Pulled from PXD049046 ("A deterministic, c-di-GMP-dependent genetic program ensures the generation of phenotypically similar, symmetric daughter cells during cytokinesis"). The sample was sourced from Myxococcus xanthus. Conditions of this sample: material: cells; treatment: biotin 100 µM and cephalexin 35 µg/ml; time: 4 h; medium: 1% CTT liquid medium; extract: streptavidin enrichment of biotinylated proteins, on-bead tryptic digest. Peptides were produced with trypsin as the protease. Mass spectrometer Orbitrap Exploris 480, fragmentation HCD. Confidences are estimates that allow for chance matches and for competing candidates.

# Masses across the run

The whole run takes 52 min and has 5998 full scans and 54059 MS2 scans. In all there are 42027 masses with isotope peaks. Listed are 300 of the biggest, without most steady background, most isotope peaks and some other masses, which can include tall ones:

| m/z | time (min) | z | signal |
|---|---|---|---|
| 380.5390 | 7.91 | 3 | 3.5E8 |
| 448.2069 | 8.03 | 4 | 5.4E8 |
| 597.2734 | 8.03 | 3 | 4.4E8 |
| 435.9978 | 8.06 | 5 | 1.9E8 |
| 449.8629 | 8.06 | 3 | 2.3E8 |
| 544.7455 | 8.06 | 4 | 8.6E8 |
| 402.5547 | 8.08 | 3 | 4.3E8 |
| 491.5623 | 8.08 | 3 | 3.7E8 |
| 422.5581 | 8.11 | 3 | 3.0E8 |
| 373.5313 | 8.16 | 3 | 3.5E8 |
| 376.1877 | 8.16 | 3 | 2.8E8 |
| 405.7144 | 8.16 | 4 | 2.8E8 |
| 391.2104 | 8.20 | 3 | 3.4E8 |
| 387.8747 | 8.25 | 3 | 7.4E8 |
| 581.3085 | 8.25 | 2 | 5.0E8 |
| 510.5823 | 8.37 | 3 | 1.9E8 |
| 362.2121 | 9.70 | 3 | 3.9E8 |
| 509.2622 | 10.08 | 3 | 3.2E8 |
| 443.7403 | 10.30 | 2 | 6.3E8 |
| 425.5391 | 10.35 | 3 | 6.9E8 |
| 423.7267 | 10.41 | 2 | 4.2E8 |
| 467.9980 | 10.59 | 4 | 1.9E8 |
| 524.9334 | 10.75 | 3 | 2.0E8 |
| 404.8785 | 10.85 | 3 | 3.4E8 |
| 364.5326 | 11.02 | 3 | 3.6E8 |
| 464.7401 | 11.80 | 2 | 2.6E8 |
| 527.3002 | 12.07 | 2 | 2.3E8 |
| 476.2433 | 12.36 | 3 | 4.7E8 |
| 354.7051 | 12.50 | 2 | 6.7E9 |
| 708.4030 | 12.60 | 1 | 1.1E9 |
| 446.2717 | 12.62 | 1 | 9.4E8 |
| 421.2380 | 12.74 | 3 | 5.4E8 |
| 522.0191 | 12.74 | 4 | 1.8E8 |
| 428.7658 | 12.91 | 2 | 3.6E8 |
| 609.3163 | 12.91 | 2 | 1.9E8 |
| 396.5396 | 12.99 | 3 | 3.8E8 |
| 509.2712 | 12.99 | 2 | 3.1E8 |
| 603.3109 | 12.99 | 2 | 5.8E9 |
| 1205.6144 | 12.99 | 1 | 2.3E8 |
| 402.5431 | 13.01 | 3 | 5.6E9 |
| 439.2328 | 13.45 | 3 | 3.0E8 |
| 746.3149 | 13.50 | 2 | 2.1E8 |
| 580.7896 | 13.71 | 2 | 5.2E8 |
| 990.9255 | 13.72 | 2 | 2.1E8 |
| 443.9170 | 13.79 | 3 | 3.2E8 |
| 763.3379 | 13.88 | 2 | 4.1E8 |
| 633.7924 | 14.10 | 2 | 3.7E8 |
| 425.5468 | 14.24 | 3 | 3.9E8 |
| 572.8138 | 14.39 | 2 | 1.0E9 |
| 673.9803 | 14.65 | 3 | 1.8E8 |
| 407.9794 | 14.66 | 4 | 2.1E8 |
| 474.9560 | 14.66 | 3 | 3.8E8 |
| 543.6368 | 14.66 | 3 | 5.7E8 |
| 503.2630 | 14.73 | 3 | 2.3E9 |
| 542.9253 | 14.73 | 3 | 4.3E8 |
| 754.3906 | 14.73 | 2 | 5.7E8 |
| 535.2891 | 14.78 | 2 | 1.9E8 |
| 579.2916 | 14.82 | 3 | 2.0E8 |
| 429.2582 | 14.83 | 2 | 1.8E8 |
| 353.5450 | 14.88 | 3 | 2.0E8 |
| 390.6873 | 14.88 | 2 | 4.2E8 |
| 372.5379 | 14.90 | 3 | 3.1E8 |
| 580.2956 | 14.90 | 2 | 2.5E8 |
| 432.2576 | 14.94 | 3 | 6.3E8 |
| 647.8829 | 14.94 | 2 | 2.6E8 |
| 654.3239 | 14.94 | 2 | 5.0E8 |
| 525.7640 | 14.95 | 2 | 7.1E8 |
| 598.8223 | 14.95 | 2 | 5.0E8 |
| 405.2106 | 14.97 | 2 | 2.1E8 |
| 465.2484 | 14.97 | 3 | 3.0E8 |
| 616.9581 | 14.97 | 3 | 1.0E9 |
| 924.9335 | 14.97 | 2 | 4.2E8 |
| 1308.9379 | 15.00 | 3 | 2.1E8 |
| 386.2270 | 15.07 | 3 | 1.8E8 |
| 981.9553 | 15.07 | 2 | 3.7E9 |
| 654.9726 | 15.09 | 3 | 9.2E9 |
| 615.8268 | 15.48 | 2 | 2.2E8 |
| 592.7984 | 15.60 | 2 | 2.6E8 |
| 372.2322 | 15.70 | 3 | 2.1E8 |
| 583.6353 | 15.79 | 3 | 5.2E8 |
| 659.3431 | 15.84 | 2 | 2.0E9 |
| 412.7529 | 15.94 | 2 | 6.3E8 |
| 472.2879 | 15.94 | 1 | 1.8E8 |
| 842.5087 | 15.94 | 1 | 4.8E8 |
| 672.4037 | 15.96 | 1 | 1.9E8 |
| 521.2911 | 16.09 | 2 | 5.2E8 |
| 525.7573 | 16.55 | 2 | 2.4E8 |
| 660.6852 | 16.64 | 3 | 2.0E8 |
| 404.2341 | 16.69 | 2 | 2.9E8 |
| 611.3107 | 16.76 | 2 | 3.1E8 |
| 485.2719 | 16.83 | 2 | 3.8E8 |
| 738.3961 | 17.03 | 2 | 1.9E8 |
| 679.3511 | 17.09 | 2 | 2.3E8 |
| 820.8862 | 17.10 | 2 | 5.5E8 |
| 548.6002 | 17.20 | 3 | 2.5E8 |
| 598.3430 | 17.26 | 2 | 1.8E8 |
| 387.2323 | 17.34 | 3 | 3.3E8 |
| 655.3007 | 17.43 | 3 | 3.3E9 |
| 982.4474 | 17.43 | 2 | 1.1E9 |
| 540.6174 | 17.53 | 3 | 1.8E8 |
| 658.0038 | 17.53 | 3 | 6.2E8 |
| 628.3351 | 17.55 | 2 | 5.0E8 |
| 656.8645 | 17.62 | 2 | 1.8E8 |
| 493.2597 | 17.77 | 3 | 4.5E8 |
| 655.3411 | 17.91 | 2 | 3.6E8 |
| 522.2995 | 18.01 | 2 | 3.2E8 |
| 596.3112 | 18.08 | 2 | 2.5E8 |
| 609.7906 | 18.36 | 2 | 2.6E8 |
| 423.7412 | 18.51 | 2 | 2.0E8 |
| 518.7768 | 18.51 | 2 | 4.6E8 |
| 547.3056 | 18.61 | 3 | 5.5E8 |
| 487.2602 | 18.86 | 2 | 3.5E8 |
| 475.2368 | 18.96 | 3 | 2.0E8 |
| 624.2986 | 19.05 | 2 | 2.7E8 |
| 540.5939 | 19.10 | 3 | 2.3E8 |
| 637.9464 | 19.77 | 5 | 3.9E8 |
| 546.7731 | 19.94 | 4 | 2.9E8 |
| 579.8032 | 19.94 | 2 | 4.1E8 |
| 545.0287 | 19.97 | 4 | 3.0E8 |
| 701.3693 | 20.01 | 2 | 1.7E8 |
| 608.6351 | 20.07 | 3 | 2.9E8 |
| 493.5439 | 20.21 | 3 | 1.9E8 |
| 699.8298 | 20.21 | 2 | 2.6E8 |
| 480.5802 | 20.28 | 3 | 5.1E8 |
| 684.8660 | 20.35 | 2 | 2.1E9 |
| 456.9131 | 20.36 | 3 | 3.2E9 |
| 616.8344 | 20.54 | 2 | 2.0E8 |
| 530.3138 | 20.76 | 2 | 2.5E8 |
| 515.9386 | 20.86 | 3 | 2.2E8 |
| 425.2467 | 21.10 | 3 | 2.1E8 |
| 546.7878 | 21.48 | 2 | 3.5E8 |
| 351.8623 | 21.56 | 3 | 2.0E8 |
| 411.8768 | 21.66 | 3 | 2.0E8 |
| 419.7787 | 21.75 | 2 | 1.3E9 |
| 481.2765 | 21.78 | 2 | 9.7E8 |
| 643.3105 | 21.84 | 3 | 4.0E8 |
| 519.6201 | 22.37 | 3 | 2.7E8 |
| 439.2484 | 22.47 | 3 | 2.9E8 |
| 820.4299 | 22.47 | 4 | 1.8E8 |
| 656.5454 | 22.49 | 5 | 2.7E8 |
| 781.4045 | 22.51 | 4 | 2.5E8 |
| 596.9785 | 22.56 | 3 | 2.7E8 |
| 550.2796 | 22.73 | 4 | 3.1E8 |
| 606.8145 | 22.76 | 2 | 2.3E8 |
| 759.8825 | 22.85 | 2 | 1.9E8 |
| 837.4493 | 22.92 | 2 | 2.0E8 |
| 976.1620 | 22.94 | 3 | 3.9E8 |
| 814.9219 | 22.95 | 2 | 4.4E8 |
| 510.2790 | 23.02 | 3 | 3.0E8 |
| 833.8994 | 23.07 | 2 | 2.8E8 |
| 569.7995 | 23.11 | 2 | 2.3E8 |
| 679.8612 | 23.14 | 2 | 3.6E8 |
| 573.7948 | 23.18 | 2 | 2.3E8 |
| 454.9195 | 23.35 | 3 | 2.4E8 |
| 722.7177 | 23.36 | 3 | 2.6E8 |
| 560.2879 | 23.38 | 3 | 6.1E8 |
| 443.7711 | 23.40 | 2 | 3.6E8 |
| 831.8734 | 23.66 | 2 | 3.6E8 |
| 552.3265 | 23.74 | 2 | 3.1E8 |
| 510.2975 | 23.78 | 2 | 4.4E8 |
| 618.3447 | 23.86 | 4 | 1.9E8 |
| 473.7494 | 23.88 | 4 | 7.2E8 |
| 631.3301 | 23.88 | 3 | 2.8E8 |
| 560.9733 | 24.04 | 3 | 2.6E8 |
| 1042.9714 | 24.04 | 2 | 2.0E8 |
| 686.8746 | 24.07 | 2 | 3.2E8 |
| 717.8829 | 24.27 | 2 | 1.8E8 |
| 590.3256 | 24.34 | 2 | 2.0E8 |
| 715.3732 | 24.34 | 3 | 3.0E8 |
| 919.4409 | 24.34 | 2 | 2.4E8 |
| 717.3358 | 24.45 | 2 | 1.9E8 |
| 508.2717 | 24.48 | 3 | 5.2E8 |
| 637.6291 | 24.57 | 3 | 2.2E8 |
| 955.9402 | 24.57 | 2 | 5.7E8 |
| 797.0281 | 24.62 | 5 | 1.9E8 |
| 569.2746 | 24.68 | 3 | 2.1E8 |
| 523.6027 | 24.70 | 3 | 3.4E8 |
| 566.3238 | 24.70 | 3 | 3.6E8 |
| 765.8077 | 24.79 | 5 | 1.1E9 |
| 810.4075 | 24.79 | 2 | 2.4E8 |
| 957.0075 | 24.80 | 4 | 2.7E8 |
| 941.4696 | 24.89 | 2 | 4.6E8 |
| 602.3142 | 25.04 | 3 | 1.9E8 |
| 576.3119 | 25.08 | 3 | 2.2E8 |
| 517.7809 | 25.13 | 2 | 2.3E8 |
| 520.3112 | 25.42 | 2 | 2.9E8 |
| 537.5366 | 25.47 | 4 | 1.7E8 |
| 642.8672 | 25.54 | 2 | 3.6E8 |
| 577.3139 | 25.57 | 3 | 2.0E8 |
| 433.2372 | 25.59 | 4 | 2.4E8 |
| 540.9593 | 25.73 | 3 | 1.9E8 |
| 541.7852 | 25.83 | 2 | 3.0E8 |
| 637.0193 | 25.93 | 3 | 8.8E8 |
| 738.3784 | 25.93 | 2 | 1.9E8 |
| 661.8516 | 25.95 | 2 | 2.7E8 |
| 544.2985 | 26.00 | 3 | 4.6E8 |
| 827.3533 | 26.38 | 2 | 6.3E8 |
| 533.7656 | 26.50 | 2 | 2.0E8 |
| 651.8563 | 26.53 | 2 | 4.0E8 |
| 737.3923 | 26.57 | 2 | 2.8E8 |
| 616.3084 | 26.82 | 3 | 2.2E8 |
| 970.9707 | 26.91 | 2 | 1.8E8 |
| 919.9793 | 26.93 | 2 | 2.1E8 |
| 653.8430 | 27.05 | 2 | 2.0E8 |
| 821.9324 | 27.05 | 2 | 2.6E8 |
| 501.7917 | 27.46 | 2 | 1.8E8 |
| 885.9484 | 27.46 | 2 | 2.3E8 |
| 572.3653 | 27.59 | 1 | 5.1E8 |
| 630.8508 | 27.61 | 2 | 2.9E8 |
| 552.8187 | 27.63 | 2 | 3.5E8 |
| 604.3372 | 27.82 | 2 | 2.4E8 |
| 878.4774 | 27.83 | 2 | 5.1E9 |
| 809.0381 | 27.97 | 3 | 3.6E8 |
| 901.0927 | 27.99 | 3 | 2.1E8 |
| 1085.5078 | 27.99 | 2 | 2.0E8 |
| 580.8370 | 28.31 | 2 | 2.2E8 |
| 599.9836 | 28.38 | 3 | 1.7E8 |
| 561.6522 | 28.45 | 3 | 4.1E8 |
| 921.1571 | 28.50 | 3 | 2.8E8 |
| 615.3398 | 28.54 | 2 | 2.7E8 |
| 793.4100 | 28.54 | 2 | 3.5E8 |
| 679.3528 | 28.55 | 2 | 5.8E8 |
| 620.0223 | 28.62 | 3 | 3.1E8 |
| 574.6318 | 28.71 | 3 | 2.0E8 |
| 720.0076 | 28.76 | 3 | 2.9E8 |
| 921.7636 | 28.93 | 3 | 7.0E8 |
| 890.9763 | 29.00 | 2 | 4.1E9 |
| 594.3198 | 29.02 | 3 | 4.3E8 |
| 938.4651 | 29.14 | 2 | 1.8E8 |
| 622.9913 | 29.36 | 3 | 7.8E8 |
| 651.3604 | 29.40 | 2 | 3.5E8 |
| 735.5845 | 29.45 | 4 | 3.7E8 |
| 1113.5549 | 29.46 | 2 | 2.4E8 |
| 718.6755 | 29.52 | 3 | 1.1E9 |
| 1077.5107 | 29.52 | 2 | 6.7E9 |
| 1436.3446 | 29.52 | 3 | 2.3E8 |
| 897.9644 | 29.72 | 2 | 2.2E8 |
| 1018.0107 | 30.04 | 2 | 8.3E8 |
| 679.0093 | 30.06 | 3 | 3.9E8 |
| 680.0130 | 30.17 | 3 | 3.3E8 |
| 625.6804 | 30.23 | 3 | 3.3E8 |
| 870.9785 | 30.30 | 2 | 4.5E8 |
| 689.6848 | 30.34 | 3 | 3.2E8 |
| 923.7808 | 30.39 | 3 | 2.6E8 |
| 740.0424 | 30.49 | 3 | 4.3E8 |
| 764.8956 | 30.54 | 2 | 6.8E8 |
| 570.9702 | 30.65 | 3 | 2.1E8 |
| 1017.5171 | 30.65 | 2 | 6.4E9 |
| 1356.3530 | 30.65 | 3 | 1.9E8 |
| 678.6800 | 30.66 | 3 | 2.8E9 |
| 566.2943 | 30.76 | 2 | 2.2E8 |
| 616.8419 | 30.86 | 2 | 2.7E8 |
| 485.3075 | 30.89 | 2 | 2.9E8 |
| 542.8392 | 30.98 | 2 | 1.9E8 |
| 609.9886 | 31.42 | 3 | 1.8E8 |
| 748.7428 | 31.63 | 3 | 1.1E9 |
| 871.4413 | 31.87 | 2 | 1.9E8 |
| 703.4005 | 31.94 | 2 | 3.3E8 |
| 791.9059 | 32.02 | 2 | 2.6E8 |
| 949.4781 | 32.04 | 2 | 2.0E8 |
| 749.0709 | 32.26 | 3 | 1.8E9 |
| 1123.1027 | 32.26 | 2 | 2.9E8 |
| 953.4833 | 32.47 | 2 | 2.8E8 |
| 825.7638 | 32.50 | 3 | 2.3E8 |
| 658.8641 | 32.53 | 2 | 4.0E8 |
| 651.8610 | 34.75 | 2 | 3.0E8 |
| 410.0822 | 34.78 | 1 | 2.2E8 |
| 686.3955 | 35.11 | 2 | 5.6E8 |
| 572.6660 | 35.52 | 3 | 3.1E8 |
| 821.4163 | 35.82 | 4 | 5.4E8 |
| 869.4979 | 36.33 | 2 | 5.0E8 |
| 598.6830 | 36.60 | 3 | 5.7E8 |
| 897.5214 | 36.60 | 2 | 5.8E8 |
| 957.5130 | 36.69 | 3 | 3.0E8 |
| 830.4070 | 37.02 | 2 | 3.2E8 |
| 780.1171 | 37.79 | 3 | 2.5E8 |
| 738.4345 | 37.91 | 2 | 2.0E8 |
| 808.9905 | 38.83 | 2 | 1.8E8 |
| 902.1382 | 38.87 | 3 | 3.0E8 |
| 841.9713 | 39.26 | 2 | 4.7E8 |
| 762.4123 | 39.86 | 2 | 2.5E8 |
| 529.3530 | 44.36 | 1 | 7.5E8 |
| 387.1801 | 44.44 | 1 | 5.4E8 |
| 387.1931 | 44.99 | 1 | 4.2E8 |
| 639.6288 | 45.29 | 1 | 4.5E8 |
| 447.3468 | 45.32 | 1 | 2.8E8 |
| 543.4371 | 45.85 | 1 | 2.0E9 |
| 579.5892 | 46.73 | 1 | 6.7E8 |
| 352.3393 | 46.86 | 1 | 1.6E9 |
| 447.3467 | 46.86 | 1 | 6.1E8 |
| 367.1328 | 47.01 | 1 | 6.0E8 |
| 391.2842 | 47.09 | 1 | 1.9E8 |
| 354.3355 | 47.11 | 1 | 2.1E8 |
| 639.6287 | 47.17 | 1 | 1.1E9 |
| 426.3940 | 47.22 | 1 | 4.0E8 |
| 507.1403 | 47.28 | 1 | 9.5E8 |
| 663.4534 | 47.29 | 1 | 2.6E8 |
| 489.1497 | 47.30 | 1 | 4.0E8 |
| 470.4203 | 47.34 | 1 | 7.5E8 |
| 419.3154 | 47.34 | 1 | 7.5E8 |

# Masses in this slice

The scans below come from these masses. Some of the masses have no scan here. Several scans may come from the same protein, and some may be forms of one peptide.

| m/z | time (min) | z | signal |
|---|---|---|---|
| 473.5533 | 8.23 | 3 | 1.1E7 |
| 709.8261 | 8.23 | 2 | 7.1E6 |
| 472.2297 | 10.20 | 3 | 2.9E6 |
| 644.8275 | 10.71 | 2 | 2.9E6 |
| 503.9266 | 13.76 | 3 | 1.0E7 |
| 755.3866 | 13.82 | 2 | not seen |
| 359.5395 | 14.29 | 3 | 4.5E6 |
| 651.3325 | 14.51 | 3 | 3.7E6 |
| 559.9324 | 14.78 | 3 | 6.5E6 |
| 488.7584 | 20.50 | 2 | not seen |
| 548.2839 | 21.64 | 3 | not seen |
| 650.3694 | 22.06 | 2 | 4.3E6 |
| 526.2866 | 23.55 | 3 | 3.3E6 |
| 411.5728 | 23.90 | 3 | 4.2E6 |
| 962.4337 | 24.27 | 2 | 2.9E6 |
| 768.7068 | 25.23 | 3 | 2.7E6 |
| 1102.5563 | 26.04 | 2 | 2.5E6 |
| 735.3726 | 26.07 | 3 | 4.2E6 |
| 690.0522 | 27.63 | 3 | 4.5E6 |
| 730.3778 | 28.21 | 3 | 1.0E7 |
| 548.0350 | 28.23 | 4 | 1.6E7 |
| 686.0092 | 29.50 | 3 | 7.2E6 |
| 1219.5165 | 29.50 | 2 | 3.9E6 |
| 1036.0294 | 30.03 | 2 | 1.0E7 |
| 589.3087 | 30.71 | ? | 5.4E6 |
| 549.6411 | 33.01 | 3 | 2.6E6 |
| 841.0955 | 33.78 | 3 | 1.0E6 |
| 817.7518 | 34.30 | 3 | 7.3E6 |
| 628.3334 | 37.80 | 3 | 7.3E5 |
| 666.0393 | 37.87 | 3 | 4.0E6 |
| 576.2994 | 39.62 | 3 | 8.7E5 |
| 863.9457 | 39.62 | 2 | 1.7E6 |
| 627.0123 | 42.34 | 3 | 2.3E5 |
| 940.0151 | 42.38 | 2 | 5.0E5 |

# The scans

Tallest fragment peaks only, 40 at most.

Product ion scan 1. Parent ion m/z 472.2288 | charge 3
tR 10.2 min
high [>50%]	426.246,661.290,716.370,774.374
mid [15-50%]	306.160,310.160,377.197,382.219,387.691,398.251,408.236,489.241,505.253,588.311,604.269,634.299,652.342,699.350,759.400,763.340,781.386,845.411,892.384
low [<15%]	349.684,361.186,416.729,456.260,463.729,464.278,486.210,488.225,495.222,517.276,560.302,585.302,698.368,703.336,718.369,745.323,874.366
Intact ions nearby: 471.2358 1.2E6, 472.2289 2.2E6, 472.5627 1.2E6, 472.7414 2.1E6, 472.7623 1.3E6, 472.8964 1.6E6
Match: RAPTPEEEQAMR, probability 0.99
Peak assignments: 426.246 [b4] | 763.340 [y6] | 505.253 [y4] | 652.342 [b6] | 634.299 [y5] | 408.236 [b4-H2O] | 377.197 [y3] | 398.251 [a4] | 892.384 [y7] | 781.386 [b7] | 306.160 [y2] | 495.222 [y8++] | 874.366 [y7-H2O] | 745.323 [y6-H2O] | 488.225 [y4-NH3]
Probably mixed in: VALGDQGER, charge 2, m/z 472.74; its peaks: 361.186 [y3] | 489.241 [y4] | 604.269 [y5] | 661.290 [y6] | 774.374 [y7] | 845.411 [y8]

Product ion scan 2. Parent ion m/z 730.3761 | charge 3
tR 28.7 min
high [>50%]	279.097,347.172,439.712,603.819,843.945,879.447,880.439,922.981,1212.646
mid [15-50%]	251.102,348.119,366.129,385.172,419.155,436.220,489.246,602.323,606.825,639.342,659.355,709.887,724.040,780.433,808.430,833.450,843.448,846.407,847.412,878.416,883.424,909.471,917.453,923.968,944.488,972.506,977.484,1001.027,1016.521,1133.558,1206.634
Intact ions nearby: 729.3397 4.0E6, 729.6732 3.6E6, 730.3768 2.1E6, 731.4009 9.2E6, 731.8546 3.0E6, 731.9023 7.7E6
Match: HLFEVHDVPVVASK(bio)ETR, probability 0.40
Peak assignments: 439.712 [b7++] | 1212.646 [y9] | 489.246 [b8++] | 917.453 [y6] | 878.416 [b7] | 977.484 [b8] | 606.825 [y9++] | 1016.521 [y7] | 847.412 [y5 13C] | 846.407 [y5]

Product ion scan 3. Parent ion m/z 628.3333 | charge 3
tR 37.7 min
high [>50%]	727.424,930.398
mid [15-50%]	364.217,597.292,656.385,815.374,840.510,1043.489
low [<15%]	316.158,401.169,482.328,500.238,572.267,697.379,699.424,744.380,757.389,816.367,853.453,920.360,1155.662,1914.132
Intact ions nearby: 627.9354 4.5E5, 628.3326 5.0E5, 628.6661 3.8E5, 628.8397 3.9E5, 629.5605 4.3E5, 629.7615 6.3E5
Match: RIAAPFAILDSMYTASR, probability 0.90
Peak assignments: 727.424 [b7] | 930.398 [y8] | 840.510 [b8] | 597.292 [y5] | 815.374 [y7] | 1043.489 [y9] | 364.217 [b7++] | 656.385 [b6] | 1155.662 [b11] | 316.158 [y3-NH3]

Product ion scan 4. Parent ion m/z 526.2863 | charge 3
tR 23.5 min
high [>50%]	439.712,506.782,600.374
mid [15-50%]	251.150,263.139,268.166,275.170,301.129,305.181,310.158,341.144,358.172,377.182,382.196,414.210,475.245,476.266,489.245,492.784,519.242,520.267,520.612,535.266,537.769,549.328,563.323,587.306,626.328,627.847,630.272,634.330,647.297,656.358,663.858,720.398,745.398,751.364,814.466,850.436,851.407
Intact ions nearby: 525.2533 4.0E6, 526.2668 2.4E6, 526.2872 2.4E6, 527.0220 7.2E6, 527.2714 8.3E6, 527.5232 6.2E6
Match: HLFEVHDVPVVASK, probability 0.99
Peak assignments: 439.712 [b7++] | 600.374 [y6] | 489.245 [b8++] | 251.150 [b2] | 626.328 [b5] | 814.466 [y8] | 382.196 [b6++] | 537.769 [b9++] | 587.306 [b10++] | 476.266 [y9++] | 720.398 [y13++] | 305.181 [y3] | 663.858 [y12++] | 520.612 [parent-NH3+++]

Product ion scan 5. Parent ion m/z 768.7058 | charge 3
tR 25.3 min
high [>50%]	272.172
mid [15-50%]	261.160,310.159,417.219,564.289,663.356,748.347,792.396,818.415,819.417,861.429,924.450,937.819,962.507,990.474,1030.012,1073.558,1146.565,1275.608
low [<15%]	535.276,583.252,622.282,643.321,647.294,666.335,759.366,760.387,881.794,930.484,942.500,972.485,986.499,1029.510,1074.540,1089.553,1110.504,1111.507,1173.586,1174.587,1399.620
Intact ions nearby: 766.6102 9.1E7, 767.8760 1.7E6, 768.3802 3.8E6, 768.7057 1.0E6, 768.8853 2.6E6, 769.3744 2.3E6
Match: NMTLSASHASQDVGIEVFGQGR, probability 0.90
Peak assignments: 792.396 [y7] | 962.507 [y9] | 748.347 [b15-NH3++] | 564.289 [y5] | 1030.012 [y20++] | 663.356 [y6] | 417.219 [y4] | 1111.507 [b11-H2O 13C] | 1110.504 [b11-H2O] | 1399.620 [b14] | 622.282 [b12++]

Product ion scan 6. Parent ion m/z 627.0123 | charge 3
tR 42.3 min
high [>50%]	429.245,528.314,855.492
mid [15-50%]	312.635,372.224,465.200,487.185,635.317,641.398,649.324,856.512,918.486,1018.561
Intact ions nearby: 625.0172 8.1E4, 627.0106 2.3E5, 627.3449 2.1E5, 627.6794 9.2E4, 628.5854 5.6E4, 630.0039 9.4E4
Match: VSYDLGILYDVLVGPQK, probability 0.90
Peak assignments: 429.245 [y4] | 528.314 [y5] | 855.492 [y8] | 641.398 [y6] | 1018.561 [y9] | 372.224 [y3] | 465.200 [b4]

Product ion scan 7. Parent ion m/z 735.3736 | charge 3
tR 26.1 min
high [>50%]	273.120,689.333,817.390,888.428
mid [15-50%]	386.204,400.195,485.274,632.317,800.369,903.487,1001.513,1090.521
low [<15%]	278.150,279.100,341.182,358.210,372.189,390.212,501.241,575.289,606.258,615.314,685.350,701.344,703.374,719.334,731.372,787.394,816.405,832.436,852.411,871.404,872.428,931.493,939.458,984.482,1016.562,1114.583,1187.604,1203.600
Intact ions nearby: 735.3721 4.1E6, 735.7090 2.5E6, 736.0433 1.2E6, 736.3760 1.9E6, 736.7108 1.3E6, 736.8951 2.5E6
Match: SNAIVFASGDQLLAQGGGQTNR, probability 0.99
Peak assignments: 689.333 [y7] | 888.428 [y9] | 273.120 [b3] | 817.390 [y8] | 1001.513 [y10] | 632.317 [y6] | 386.204 [b4] | 485.274 [b5] | 1090.521 [b11] | 800.369 [y8-NH3] | 400.195 [y8-H2O++] | 390.212 [y3] | 358.210 [a4] | 1203.600 [b12] | 575.289 [y5] | 871.404 [y9-NH3] | 703.374 [b7] | 501.241 [y4-NH3] | 984.482 [y10-NH3] | 615.314 [b6-NH3]

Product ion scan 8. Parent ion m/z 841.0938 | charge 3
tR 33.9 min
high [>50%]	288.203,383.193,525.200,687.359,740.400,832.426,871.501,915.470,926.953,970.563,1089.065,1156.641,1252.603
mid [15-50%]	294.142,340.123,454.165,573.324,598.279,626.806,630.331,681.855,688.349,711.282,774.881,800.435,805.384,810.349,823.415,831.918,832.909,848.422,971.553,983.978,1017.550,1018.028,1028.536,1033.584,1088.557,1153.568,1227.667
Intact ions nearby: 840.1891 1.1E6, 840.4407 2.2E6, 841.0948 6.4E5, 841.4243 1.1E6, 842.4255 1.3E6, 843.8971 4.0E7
Match: (pyro)-QTVASGAAEPEVIEQIDIGGPAMVR, probability 0.90
Peak assignments: 687.359 [y7] | 915.470 [y9] | 740.400 [y14-H2O++] | 383.193 [b4] | 573.324 [y5] | 630.331 [y6] | 598.279 [b7] | 800.435 [y8] | 1018.028 [y20-NH3++] | 1028.536 [y10] | 294.142 [b3-H2O]
Probably mixed in: SDHNAWVQAVVADLR, charge 2, m/z 840.93; its peaks: 288.203 [y2] | 340.123 [b3] | 454.165 [b4] | 525.200 [b5] | 711.282 [b6] | 810.349 [b7] | 871.501 [y8] | 970.563 [y9] | 1156.641 [y10]

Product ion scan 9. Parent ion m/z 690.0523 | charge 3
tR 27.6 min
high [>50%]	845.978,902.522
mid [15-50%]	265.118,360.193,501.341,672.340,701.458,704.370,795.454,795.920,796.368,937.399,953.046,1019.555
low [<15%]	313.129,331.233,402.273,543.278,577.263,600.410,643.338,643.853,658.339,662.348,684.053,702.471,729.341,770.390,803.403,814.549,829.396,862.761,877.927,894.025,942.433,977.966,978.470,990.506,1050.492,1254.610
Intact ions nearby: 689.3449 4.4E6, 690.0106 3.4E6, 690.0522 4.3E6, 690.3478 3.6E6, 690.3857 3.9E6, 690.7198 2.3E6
Match: YTLTYRPSGSGALTVVALAK, probability 0.99
Peak assignments: 902.522 [y18++] | 845.978 [y17++] | 265.118 [b2] | 953.046 [y19++] | 701.458 [y7] | 795.454 [y16++] | 360.193 [b3-H2O] | 501.341 [y5] | 600.410 [y6] | 1254.610 [b12] | 402.273 [y4] | 814.549 [y8] | 331.233 [y3] | 684.053 [parent-H2O+++]

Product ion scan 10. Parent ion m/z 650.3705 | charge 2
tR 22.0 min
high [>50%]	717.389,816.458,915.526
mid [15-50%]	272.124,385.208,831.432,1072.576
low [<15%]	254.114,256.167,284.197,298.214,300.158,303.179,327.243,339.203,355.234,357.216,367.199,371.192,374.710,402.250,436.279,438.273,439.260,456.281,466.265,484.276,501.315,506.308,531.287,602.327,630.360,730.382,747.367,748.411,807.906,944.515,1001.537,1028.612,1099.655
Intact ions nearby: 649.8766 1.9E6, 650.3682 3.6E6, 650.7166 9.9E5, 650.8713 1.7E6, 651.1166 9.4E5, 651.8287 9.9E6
Match: EAALVVSEGGVLR, probability 0.90
Peak assignments: 816.458 [y8] | 717.389 [y7] | 915.526 [y9] | 272.124 [b3] | 385.208 [b4] | 501.315 [y5] | 1028.612 [y10] | 367.199 [b4-H2O] | 484.276 [b5] | 630.360 [y6] | 355.234 [internal AALV] | 254.114 [b3-H2O] | 456.281 [a5] | 1099.655 [y11] | 357.216 [a4] | 466.265 [b5-H2O] | 284.197 [internal ALV] | 256.167 [internal AAL]

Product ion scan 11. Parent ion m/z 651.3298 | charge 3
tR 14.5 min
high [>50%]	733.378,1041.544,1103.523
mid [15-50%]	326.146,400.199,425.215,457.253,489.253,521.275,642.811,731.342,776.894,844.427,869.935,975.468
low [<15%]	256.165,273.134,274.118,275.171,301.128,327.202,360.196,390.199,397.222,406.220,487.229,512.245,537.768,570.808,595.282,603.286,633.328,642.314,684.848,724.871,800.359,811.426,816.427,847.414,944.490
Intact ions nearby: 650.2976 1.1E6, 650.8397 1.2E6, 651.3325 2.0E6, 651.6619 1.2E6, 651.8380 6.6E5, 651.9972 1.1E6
Match: VNWSPNNVPQSGSKPQGR, probability 0.99
Peak assignments: 733.378 [y14++] | 1041.544 [y10] | 776.894 [y15++] | 521.275 [y10++] | 425.215 [internal PNNV] | 326.146 [internal PNN] | 457.253 [y4] | 400.199 [b3] | 869.935 [y16++] | 816.427 [y8] | 724.871 [y14-NH3++] | 684.848 [y13++] | 487.229 [b4] | 570.808 [y11++] | 301.128 [internal NW] | 360.196 [y3] | 273.134 [internal NW-CO] | 274.118 [internal WS] | 944.490 [y9]

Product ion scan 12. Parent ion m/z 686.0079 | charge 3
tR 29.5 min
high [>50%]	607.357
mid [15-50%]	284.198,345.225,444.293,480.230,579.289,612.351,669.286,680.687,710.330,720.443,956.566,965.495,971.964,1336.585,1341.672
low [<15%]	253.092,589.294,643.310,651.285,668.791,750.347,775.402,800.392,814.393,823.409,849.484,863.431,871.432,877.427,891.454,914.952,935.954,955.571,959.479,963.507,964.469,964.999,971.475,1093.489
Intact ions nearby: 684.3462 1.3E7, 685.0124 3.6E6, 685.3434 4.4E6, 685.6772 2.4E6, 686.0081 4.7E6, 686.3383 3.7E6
Match: IGTSHFSFSENEIYVLGR, probability 0.99
Peak assignments: 607.357 [y5] | 720.443 [y6] | 444.293 [y4] | 971.964 [y17++] | 345.225 [y3] | 1336.585 [b12] | 668.791 [b12++] | 963.507 [y8] | 964.469 [b9] | 849.484 [y7] | 1093.489 [b10] | 643.310 [b6] | 877.427 [b8]
Probably mixed in: HDVQVMIEGPGHVPMHLIQENMTK, charge 4, m/z 685.84; its peaks: 253.092 [b2] | 579.289 [b5] | 710.330 [b6] | 750.347 [y6] | 823.409 [b7] | 863.431 [y7] | 1341.672 [y11]

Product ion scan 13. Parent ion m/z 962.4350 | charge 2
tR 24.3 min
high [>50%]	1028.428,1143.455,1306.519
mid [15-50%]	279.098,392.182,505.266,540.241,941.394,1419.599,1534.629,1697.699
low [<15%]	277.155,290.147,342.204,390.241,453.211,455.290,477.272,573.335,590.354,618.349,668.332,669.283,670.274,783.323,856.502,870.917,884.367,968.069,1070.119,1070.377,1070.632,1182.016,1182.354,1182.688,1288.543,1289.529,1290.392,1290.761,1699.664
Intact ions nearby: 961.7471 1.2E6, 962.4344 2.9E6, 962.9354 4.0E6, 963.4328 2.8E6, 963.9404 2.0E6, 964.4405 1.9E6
Match: LLYDLYDSGTNESYDR, probability 0.99
Peak assignments: 1306.519 [y11] | 1143.455 [y10] | 1028.428 [y9] | 392.182 [internal LYD] | 505.266 [b4] | 941.394 [y8] | 1534.629 [y13] | 1419.599 [y12] | 1697.699 [y14] | 279.098 [internal YD] | 540.241 [y4] | 618.349 [b5] | 590.354 [a5] | 783.323 [y6] | 884.367 [y7] | 390.241 [b3] | 277.155 [internal LY] | 477.272 [a4] | 669.283 [y5] | 453.211 [y3] | 290.147 [y2]

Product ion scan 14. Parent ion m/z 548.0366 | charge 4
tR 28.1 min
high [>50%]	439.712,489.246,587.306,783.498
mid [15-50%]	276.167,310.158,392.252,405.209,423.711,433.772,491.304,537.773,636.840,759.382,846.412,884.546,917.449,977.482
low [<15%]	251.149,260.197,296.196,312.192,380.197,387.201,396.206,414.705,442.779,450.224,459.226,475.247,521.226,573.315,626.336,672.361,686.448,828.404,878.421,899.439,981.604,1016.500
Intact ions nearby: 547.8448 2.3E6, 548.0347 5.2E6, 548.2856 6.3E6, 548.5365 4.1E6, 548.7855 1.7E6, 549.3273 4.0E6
Against scan 4, this peptide measures about 612.28 Da heavier. Recurring here: that scan's b2, b5, b7++, b8++, b9++ and b10++. Moved by the same mass: that scan's y3 to 917.449 (y6 here).
Match: HLFEVHDVPVVASK(bio)ETR, probability 0.90
Peak assignments: 489.246 [b8++] | 587.306 [b10++] | 439.712 [b7++] | 846.412 [y5] | 405.209 [y3] | 537.773 [b9++] | 917.449 [y6] | 276.167 [y2] | 977.482 [b8] | 759.382 [y4] | 423.711 [y5++] | 636.840 [b11++] | 459.226 [y6++] | 251.149 [b2] | 380.197 [y4++] | 899.439 [y6-H2O] | 450.224 [y6-H2O++] | 296.196 [internal VPV] | 878.421 [b7] | 626.336 [b5] | 672.361 [b12++] | 828.404 [y5-H2O] | 387.201 [y3-H2O] | 414.705 [y5-H2O++]

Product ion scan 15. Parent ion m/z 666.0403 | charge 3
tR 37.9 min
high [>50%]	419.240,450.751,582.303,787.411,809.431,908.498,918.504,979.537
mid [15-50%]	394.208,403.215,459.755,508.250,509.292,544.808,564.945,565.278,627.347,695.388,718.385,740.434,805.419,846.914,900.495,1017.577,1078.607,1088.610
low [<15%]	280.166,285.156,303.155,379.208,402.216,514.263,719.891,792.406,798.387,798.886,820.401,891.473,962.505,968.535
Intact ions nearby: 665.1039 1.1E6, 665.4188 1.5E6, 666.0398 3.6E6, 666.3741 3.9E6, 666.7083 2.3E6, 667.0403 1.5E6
Match: AHGIEPISLVAVNLYPFR, probability 0.99
Peak assignments: 809.431 [y6] | 979.537 [y8] | 582.303 [y4] | 918.504 [b9] | 419.240 [y3] | 908.498 [y7] | 787.411 [b8-H2O] | 450.751 [b9-H2O++] | 805.419 [b8] | 509.292 [b10++] | 508.250 [b5] | 695.388 [y5] | 394.208 [b8-H2O++] | 1088.610 [b11] | 459.755 [b9++] | 1078.607 [y9] | 565.278 [y4-NH3] | 1017.577 [b10] | 900.495 [b9-H2O] | 544.808 [b11++] | 403.215 [b8++] | 718.385 [b7] | 402.216 [y3-NH3] | 962.505 [y8-NH3] | 891.473 [y7-NH3] | 303.155 [b6++] | 792.406 [y6-NH3] | 285.156 [internal AVN] | 379.208 [b4]

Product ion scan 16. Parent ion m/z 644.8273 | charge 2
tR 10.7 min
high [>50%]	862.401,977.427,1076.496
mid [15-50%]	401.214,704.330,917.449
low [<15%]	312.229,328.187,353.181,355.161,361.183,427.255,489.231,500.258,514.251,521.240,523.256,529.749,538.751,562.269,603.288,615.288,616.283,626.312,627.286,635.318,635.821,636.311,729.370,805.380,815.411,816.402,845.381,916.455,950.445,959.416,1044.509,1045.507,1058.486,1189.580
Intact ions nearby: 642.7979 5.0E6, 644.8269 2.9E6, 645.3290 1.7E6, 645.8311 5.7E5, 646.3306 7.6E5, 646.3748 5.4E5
Match: VLVDGTTNQEGR, probability 0.98
Peak assignments: 977.427 [y9] | 1076.496 [y10] | 862.401 [y8] | 704.330 [y6] | 538.751 [y10++] | 805.380 [y7] | 635.821 [parent-H2O++] | 603.288 [y5] | 1058.486 [y10-H2O] | 529.749 [y10-H2O++] | 959.416 [y9-H2O] | 361.183 [y3] | 312.229 [b3] | 636.311 [parent-NH3++] | 1189.580 [y11] | 845.381 [y8-NH3] | 328.187 [internal LVD] | 427.255 [b4]

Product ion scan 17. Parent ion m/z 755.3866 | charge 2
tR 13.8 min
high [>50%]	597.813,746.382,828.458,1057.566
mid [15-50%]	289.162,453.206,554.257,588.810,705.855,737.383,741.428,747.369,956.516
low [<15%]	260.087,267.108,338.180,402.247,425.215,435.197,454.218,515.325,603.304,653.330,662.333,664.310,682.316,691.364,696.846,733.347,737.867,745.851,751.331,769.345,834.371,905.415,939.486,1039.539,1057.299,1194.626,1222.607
Match: VSEHTQSPEILGGR, probability 0.99
Peak assignments: 746.382 [parent-H2O++] | 1057.566 [y10] | 828.458 [y8] | 597.813 [y11++] | 741.428 [y7] | 956.516 [y9] | 588.810 [y11-H2O++] | 453.206 [b4] | 705.855 [y13++] | 554.257 [b5] | 289.162 [y3] | 425.215 [a4] | 662.333 [y12++] | 682.316 [b6] | 696.846 [y13-H2O++] | 402.247 [y4] | 769.345 [b7] | 1194.626 [y11] | 664.310 [b6-H2O] | 267.108 [internal EH] | 653.330 [y12-H2O++] | 939.486 [y9-NH3] | 515.325 [y5] | 435.197 [b4-H2O] | 751.331 [b7-H2O] | 1039.539 [y10-H2O]

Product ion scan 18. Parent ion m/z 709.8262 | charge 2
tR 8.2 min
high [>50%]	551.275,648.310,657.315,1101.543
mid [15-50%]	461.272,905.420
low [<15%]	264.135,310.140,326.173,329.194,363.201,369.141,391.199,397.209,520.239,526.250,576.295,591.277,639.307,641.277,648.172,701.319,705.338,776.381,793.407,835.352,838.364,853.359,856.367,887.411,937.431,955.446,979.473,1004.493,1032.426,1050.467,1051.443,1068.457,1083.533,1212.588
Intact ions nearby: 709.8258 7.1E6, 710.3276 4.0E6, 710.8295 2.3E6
Match: (pyro)-QQEAGEGAQAHGPR, probability 0.90
Peak assignments: 905.420 [y9-NH3] | 776.381 [y8-NH3] | 793.407 [y8] | 397.209 [y8++] | 369.141 [b3] | 329.194 [y3] | 979.473 [y10] | 701.319 [parent-NH3++]

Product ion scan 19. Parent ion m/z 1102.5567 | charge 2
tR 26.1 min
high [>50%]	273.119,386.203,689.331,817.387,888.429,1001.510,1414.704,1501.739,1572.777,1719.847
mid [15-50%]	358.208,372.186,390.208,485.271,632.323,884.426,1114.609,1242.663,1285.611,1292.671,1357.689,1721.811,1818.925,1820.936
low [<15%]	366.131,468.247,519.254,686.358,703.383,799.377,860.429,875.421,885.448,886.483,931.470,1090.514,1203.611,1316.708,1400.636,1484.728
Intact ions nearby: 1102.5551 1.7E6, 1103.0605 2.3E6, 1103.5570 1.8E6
Same neutral mass as scan 7, in a different charge state and at about the same time. Shared peaks include that scan's b11, b12, y3, y6, y7, y8, y9 and y10.
Match: SNAIVFASGDQLLAQGGGQTNR, probability 0.99
Peak assignments: 1719.847 [y17] | 273.119 [b3] | 888.429 [y9] | 1501.739 [y15] | 689.331 [y7] | 1572.777 [b16] | 386.203 [b4] | 1414.704 [y14] | 817.387 [y8] | 1001.510 [y10] | 1818.925 [y18] | 485.271 [b5] | 632.323 [y6] | 1242.663 [y12] | 1114.609 [y11] | 358.208 [a4] | 390.208 [y3] | 1357.689 [y13] | 799.377 [y8-H2O] | 686.358 [b7-NH3] | 860.429 [y17++] | 703.383 [b7] | 1203.611 [b12] | 468.247 [b5-NH3] | 1090.514 [b11] | 1484.728 [y15-NH3] | 1316.708 [b13]

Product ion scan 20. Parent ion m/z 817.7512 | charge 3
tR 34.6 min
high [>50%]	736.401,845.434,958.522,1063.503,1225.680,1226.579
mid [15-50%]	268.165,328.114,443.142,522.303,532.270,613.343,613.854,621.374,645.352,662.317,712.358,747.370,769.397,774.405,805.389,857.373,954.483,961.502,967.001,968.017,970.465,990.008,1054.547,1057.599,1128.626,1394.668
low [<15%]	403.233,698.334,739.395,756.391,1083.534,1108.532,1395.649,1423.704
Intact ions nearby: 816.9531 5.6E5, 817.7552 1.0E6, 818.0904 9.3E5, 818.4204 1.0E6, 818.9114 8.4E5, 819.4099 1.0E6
Match: HVSVVVDPDDYPAVLAELEQQK, probability 0.99
Peak assignments: 1226.579 [b11] | 736.401 [b7] | 1225.680 [y11] | 845.434 [y7] | 958.522 [y8] | 1063.503 [b10] | 774.405 [y6] | 328.114 [internal DPD] | 613.343 [y11++] | 621.374 [b6] | 1128.626 [y10] | 1057.599 [y9] | 268.165 [internal PAV] | 645.352 [y5] | 532.270 [y4] | 522.303 [b5] | 662.317 [b12++] | 1394.668 [b13] | 443.142 [internal DPDD] | 747.370 [b14++] | 403.233 [y3] | 756.391 [y6-H2O]

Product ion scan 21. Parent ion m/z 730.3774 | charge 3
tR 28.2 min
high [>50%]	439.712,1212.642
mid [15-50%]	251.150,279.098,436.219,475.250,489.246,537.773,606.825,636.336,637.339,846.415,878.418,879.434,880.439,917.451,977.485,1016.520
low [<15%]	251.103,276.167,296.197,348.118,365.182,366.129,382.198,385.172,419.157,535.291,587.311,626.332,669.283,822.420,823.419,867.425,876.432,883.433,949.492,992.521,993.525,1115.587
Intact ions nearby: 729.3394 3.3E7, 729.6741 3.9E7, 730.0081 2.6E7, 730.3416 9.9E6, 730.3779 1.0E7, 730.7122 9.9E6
The same neutral mass as scan 14, in a different charge state and at about the same time. Shared peaks include that scan's b7++, b8, b8++, b9++, b10++, y2, y5 and y6.
Match: HLFEVHDVPVVASK(bio)ETR, probability 0.90
Peak assignments: 439.712 [b7++] | 1212.642 [y9] | 489.246 [b8++] | 917.451 [y6] | 1016.520 [y7] | 606.825 [y9++] | 977.485 [b8] | 846.415 [y5] | 251.150 [b2] | 878.418 [b7] | 537.773 [b9++] | 587.311 [b10++] | 823.419 [y13-NH3++] | 1115.587 [y8] | 382.198 [b6++] | 626.332 [b5] | 276.167 [y2] | 296.197 [internal VPV] | 949.492 [a8]

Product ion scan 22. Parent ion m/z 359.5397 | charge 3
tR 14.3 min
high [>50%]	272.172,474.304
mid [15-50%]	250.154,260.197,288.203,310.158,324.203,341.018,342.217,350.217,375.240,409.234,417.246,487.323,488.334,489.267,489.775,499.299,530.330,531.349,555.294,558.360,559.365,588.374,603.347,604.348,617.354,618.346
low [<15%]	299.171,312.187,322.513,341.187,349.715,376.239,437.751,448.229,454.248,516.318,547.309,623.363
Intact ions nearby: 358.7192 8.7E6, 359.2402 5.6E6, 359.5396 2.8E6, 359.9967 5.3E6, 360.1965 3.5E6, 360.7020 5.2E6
Match: VK(bio)TLHPR, probability 0.85
Peak assignments: 272.172 [y2] | 409.234 [y3] | 555.294 [b3] | 489.267 [y6++] | 623.363 [y5] | 454.248 [b2] | 312.187 [y5++]

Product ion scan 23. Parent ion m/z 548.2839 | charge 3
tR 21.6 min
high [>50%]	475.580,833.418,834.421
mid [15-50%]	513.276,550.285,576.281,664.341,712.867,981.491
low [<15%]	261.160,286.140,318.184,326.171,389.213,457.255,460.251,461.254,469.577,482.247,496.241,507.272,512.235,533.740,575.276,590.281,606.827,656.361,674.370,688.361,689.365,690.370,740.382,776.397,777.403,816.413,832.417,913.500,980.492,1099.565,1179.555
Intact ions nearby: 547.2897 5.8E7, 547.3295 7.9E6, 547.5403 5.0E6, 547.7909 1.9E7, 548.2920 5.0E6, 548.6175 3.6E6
Match: no peptide assigned
Some peaks fit a peptide that may have been co-isolated: LFGSIDAVDR, charge 2, m/z 546.79; its peaks: 261.160 [b2] | 318.184 [b3] | 389.213 [y3] | 460.251 [y4] | 575.276 [y5] | 688.361 [y6] | 832.417 [y8]

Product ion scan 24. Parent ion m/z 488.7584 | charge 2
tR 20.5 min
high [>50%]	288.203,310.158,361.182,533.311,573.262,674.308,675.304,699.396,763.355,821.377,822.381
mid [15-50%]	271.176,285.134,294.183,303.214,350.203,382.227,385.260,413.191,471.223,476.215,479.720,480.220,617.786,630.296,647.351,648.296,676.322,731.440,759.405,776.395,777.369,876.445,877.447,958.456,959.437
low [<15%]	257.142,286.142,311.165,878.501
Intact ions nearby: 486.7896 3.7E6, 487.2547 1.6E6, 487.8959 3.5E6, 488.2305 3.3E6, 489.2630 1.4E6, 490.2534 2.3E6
Match: VTEFDPLR, probability 0.99
Peak assignments: 288.203 [y2] | 385.260 [y3] | 776.395 [y6] | 877.447 [y7] | 271.176 [y2-NH3] | 647.351 [y5]
Probably mixed in: LDAGFHFTPDEGR, charge 3, m/z 487.90; its peaks: 361.182 [y3] | 573.262 [y5] | 674.308 [y6] | 821.377 [y7]

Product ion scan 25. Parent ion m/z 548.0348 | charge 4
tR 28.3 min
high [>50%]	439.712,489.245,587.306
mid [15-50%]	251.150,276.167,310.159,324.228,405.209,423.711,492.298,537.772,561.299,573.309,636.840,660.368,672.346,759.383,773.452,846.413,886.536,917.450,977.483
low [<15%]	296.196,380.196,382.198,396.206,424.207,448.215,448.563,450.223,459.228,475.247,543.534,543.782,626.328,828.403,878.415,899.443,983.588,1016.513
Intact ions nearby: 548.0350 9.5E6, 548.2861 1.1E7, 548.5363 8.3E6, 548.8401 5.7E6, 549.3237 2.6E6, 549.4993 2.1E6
The same neutral mass as scan 21, in a different charge state and at about the same time. Recurring here: that scan's b8, b8++, b9++, b10++, y2, y5, y6 and y7.
Match: HLFEVHDVPVVASK(bio)ETR, probability 0.90
Peak assignments: 489.245 [b8++] | 587.306 [b10++] | 439.712 [b7++] | 846.413 [y5] | 405.209 [y3] | 537.772 [b9++] | 917.450 [y6] | 276.167 [y2] | 977.483 [b8] | 759.383 [y4] | 636.840 [b11++] | 423.711 [y5++] | 251.150 [b2] | 380.196 [y4++] | 459.228 [y6++] | 296.196 [internal VPV] | 878.415 [b7] | 899.443 [y6-H2O] | 450.223 [y6-H2O++] | 543.782 [parent-NH3++++] | 543.534 [parent-H2O++++] | 1016.513 [y7] | 382.198 [b6++] | 626.328 [b5] | 828.403 [y5-H2O]

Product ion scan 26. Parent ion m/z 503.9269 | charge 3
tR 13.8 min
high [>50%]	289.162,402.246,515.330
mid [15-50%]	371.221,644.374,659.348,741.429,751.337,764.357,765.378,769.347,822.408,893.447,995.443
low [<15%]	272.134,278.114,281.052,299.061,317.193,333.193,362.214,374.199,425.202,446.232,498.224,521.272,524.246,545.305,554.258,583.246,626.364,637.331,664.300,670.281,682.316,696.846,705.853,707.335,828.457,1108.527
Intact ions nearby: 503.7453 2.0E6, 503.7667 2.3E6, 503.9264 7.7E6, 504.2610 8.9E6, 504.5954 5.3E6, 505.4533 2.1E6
Same neutral mass as scan 17, in a different charge state and at about the same time. Shared peaks include that scan's b6, b7, y3, y4, y5, y7, y8 and y13++.
Match: VSEHTQSPEILGGR, probability 0.99
Peak assignments: 402.246 [y4] | 289.162 [y3] | 515.330 [y5] | 995.443 [b9] | 769.347 [b7] | 741.429 [y7] | 644.374 [y6] | 371.221 [y7++] | 751.337 [b7-H2O] | 682.316 [b6] | 626.364 [y6-H2O] | 1108.527 [b10] | 705.853 [y13++] | 828.457 [y8] | 362.214 [y7-H2O++] | 498.224 [b9++] | 554.258 [b5] | 272.134 [y3-NH3] | 696.846 [y13-H2O++] | 664.300 [b6-H2O]
Probably mixed in: IAYNVEAAR, charge 2, m/z 503.77; its peaks: 317.193 [y3] | 545.305 [y5] | 659.348 [y6] | 822.408 [y7] | 893.447 [y8]

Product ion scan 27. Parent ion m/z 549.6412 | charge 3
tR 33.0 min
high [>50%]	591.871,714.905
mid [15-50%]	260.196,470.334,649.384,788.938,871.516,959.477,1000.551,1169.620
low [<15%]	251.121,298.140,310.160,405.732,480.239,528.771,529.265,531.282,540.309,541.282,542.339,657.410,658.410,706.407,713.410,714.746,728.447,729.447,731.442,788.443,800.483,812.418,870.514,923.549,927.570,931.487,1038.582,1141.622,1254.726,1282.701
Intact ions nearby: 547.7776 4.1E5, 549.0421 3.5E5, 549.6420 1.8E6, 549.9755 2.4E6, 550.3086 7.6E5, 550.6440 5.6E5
Match: AFMDVRPVNFPLLK, probability 0.99
Peak assignments: 714.905 [y12++] | 591.871 [y10++] | 649.384 [y11++] | 260.196 [y2] | 470.334 [y4] | 788.938 [y13++ 13C] | 788.443 [y13++] | 927.570 [y8] | 542.339 [y9++] | 731.442 [y6]

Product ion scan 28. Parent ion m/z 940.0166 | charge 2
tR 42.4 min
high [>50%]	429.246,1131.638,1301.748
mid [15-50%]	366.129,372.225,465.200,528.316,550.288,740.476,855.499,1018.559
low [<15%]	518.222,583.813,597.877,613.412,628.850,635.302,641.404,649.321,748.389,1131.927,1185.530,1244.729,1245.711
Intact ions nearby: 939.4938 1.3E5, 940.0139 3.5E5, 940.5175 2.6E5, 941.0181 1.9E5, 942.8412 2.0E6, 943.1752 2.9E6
Same neutral mass as scan 6, in a different charge state and at about the same time. The peaks in common include scan 6's b4, y3, y4, y5, y6, y8 and y9.
Match: VSYDLGILYDVLVGPQK, probability 0.99
Peak assignments: 1131.638 [y10] | 429.246 [y4] | 1301.748 [y12] | 1018.559 [y9] | 855.499 [y8] | 528.316 [y5] | 465.200 [b4] | 366.129 [internal SYD] | 372.225 [y3] | 740.476 [y7] | 748.389 [b7] | 641.404 [y6] | 635.302 [b6] | 1244.729 [y11]

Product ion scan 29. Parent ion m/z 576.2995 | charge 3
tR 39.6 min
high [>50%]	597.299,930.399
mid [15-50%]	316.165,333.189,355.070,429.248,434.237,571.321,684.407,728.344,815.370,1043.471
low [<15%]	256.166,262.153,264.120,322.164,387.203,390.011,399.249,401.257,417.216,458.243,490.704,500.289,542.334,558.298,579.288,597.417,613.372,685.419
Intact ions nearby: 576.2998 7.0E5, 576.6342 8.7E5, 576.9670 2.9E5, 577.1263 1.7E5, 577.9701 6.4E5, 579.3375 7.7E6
Compared with scan 3, this peptide measures about 156.10 Da lighter. Recurring here: scan 3's y5, y7, y8 and y9. Moved by the same mass: scan 3's b6 to 500.289 (b5 here), b7 to 571.321 (b6 here), b8 to 684.407 (b7 here).
Match: IAAPFAILDSMYTASR, probability 0.99
Peak assignments: 597.299 [y5] | 930.399 [y8] | 434.237 [y4] | 571.321 [b6] | 815.370 [y7] | 316.165 [y3-NH3] | 1043.471 [y9] | 684.407 [b7] | 728.344 [y6] | 429.248 [internal PFAI] | 333.189 [y3] | 500.289 [b5] | 542.334 [internal PFAIL] | 262.153 [y2] | 387.203 [internal AAPF] | 579.288 [y5-H2O] | 417.216 [y4-NH3] | 256.166 [b3]

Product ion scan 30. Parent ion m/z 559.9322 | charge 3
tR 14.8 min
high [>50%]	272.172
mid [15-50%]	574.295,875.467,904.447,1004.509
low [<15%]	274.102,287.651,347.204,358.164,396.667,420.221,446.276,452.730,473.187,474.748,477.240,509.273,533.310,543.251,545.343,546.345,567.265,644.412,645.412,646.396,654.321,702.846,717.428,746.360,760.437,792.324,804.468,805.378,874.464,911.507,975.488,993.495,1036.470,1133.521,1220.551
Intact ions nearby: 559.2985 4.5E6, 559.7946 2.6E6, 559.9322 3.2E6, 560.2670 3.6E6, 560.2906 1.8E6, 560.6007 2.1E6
Match: ADSPGGPHSSGDILDPR, probability 0.90
Peak assignments: 272.172 [y2] | 702.846 [y14++] | 654.321 [y13++] | 746.360 [y15++] | 274.102 [b3]
Probably mixed in: IEDDVVVTAR, charge 2, m/z 558.80; its peaks: 347.204 [y3] | 473.187 [b4] | 545.343 [y5] | 644.412 [y6] | 874.464 [y8]

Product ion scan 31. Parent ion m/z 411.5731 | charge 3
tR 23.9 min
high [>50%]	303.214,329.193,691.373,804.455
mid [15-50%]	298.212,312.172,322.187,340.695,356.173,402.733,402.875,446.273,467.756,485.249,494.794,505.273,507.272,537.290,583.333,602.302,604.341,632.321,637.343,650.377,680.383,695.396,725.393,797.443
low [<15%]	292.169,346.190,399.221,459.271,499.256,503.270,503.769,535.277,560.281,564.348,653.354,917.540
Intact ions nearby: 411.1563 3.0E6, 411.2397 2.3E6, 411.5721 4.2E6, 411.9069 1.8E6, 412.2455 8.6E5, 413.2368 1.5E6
Match: MLALLSVSDKR, probability 0.99
Peak assignments: 691.373 [y6] | 303.214 [y2] | 804.455 [y7] | 505.273 [y4] | 494.794 [y9++] | 402.733 [y7++] | 604.341 [y5] | 298.212 [internal LAL] | 346.190 [y6++] | 459.271 [y8++] | 917.540 [y8]

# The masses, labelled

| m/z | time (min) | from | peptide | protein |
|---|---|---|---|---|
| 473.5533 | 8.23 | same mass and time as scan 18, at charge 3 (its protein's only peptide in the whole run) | (pyro)-QQEAGEGAQAHGPR | Drug resistance transporter, Bcr/CflA family (Q1CVH5) (rests on one peptide) |
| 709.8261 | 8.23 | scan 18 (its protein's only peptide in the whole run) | (pyro)-QQEAGEGAQAHGPR | Drug resistance transporter, Bcr/CflA family (Q1CVH5) (rests on one peptide) |
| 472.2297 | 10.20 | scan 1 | RAPTPEEEQAMR | purH |
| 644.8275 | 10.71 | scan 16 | VLVDGTTNQEGR | Lipoprotein (Q1DA25) |
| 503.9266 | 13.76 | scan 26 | VSEHTQSPEILGGR | purH |
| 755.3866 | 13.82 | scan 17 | VSEHTQSPEILGGR | purH |
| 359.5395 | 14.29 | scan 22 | VK(bio)TLHPR | purH |
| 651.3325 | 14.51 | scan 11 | VNWSPNNVPQSGSKPQGR | Lipoprotein (Q1DA25) |
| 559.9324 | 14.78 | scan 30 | ADSPGGPHSSGDILDPR | Lipoprotein (Q1DA25) |
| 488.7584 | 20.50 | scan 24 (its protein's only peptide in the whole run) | VTEFDPLR | uvrB (rests on one peptide) |
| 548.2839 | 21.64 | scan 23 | unknown | - |
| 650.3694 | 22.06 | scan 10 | EAALVVSEGGVLR | Serine/threonine protein kinase (Q1DB36) |
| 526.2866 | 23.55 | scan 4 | HLFEVHDVPVVASK | Serine/threonine protein kinase (Q1DB36) |
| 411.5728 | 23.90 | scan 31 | MLALLSVSDKR | purH |
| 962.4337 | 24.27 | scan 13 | LLYDLYDSGTNESYDR | Lipoprotein (Q1DA25) |
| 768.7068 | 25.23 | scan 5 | NMTLSASHASQDVGIEVFGQGR | Lipoprotein (Q1DA25) |
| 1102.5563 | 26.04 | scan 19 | SNAIVFASGDQLLAQGGGQTNR | purH |
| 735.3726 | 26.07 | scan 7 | SNAIVFASGDQLLAQGGGQTNR | purH |
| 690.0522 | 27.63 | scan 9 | YTLTYRPSGSGALTVVALAK | Lipoprotein (Q1DA25) |
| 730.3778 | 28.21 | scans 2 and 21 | HLFEVHDVPVVASK(bio)ETR | Serine/threonine protein kinase (Q1DB36) |
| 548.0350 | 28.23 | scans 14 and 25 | HLFEVHDVPVVASK(bio)ETR | Serine/threonine protein kinase (Q1DB36) |
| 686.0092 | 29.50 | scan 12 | IGTSHFSFSENEIYVLGR | Lipoprotein (Q1DA25) |
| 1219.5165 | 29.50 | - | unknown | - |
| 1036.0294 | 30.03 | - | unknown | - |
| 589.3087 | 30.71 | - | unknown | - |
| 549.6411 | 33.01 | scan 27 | AFMDVRPVNFPLLK | Lipoprotein (Q1DA25) |
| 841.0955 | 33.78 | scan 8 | (pyro)-QTVASGAAEPEVIEQIDIGGPAMVR | purH |
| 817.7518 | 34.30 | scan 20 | HVSVVVDPDDYPAVLAELEQQK | purH |
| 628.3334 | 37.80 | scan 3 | RIAAPFAILDSMYTASR | Lipoprotein (Q1DA25) |
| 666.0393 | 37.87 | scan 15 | AHGIEPISLVAVNLYPFR | purH |
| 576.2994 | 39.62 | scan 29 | IAAPFAILDSMYTASR | Lipoprotein (Q1DA25) |
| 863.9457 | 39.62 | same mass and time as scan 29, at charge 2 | IAAPFAILDSMYTASR | Lipoprotein (Q1DA25) |
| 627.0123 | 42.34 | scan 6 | VSYDLGILYDVLVGPQK | Lipoprotein (Q1DA25) |
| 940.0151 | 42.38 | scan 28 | VSYDLGILYDVLVGPQK | Lipoprotein (Q1DA25) |

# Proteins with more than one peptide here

- Scans 1, 7, 8, 15, 17, 19, 20, 22, 26 and 31: 8 peptides of Bifunctional purine biosynthesis protein PurH (purH, Q1D898). These scans cover residues 1-11, 47-67, 87-129, 137-158, 395-406 and 417-438 of its 514 residues.
- Scans 3, 5, 6, 9, 11, 12, 13, 16, 27, 28, 29 and 30: 11 peptides of Lipoprotein (MXAN_2277, Q1DA25). These scans cover residues 103-134, 183-249, 277-293, 354-386 and 476-497 of its 547 residues.
- Scans 4, 10, 14, 21 and 25: 3 peptides of Serine/threonine protein kinase (MXAN_1892, Q1DB36). These scans cover residues 253-269 and 352-364 of its 390 residues. Scan 2 may belong here too.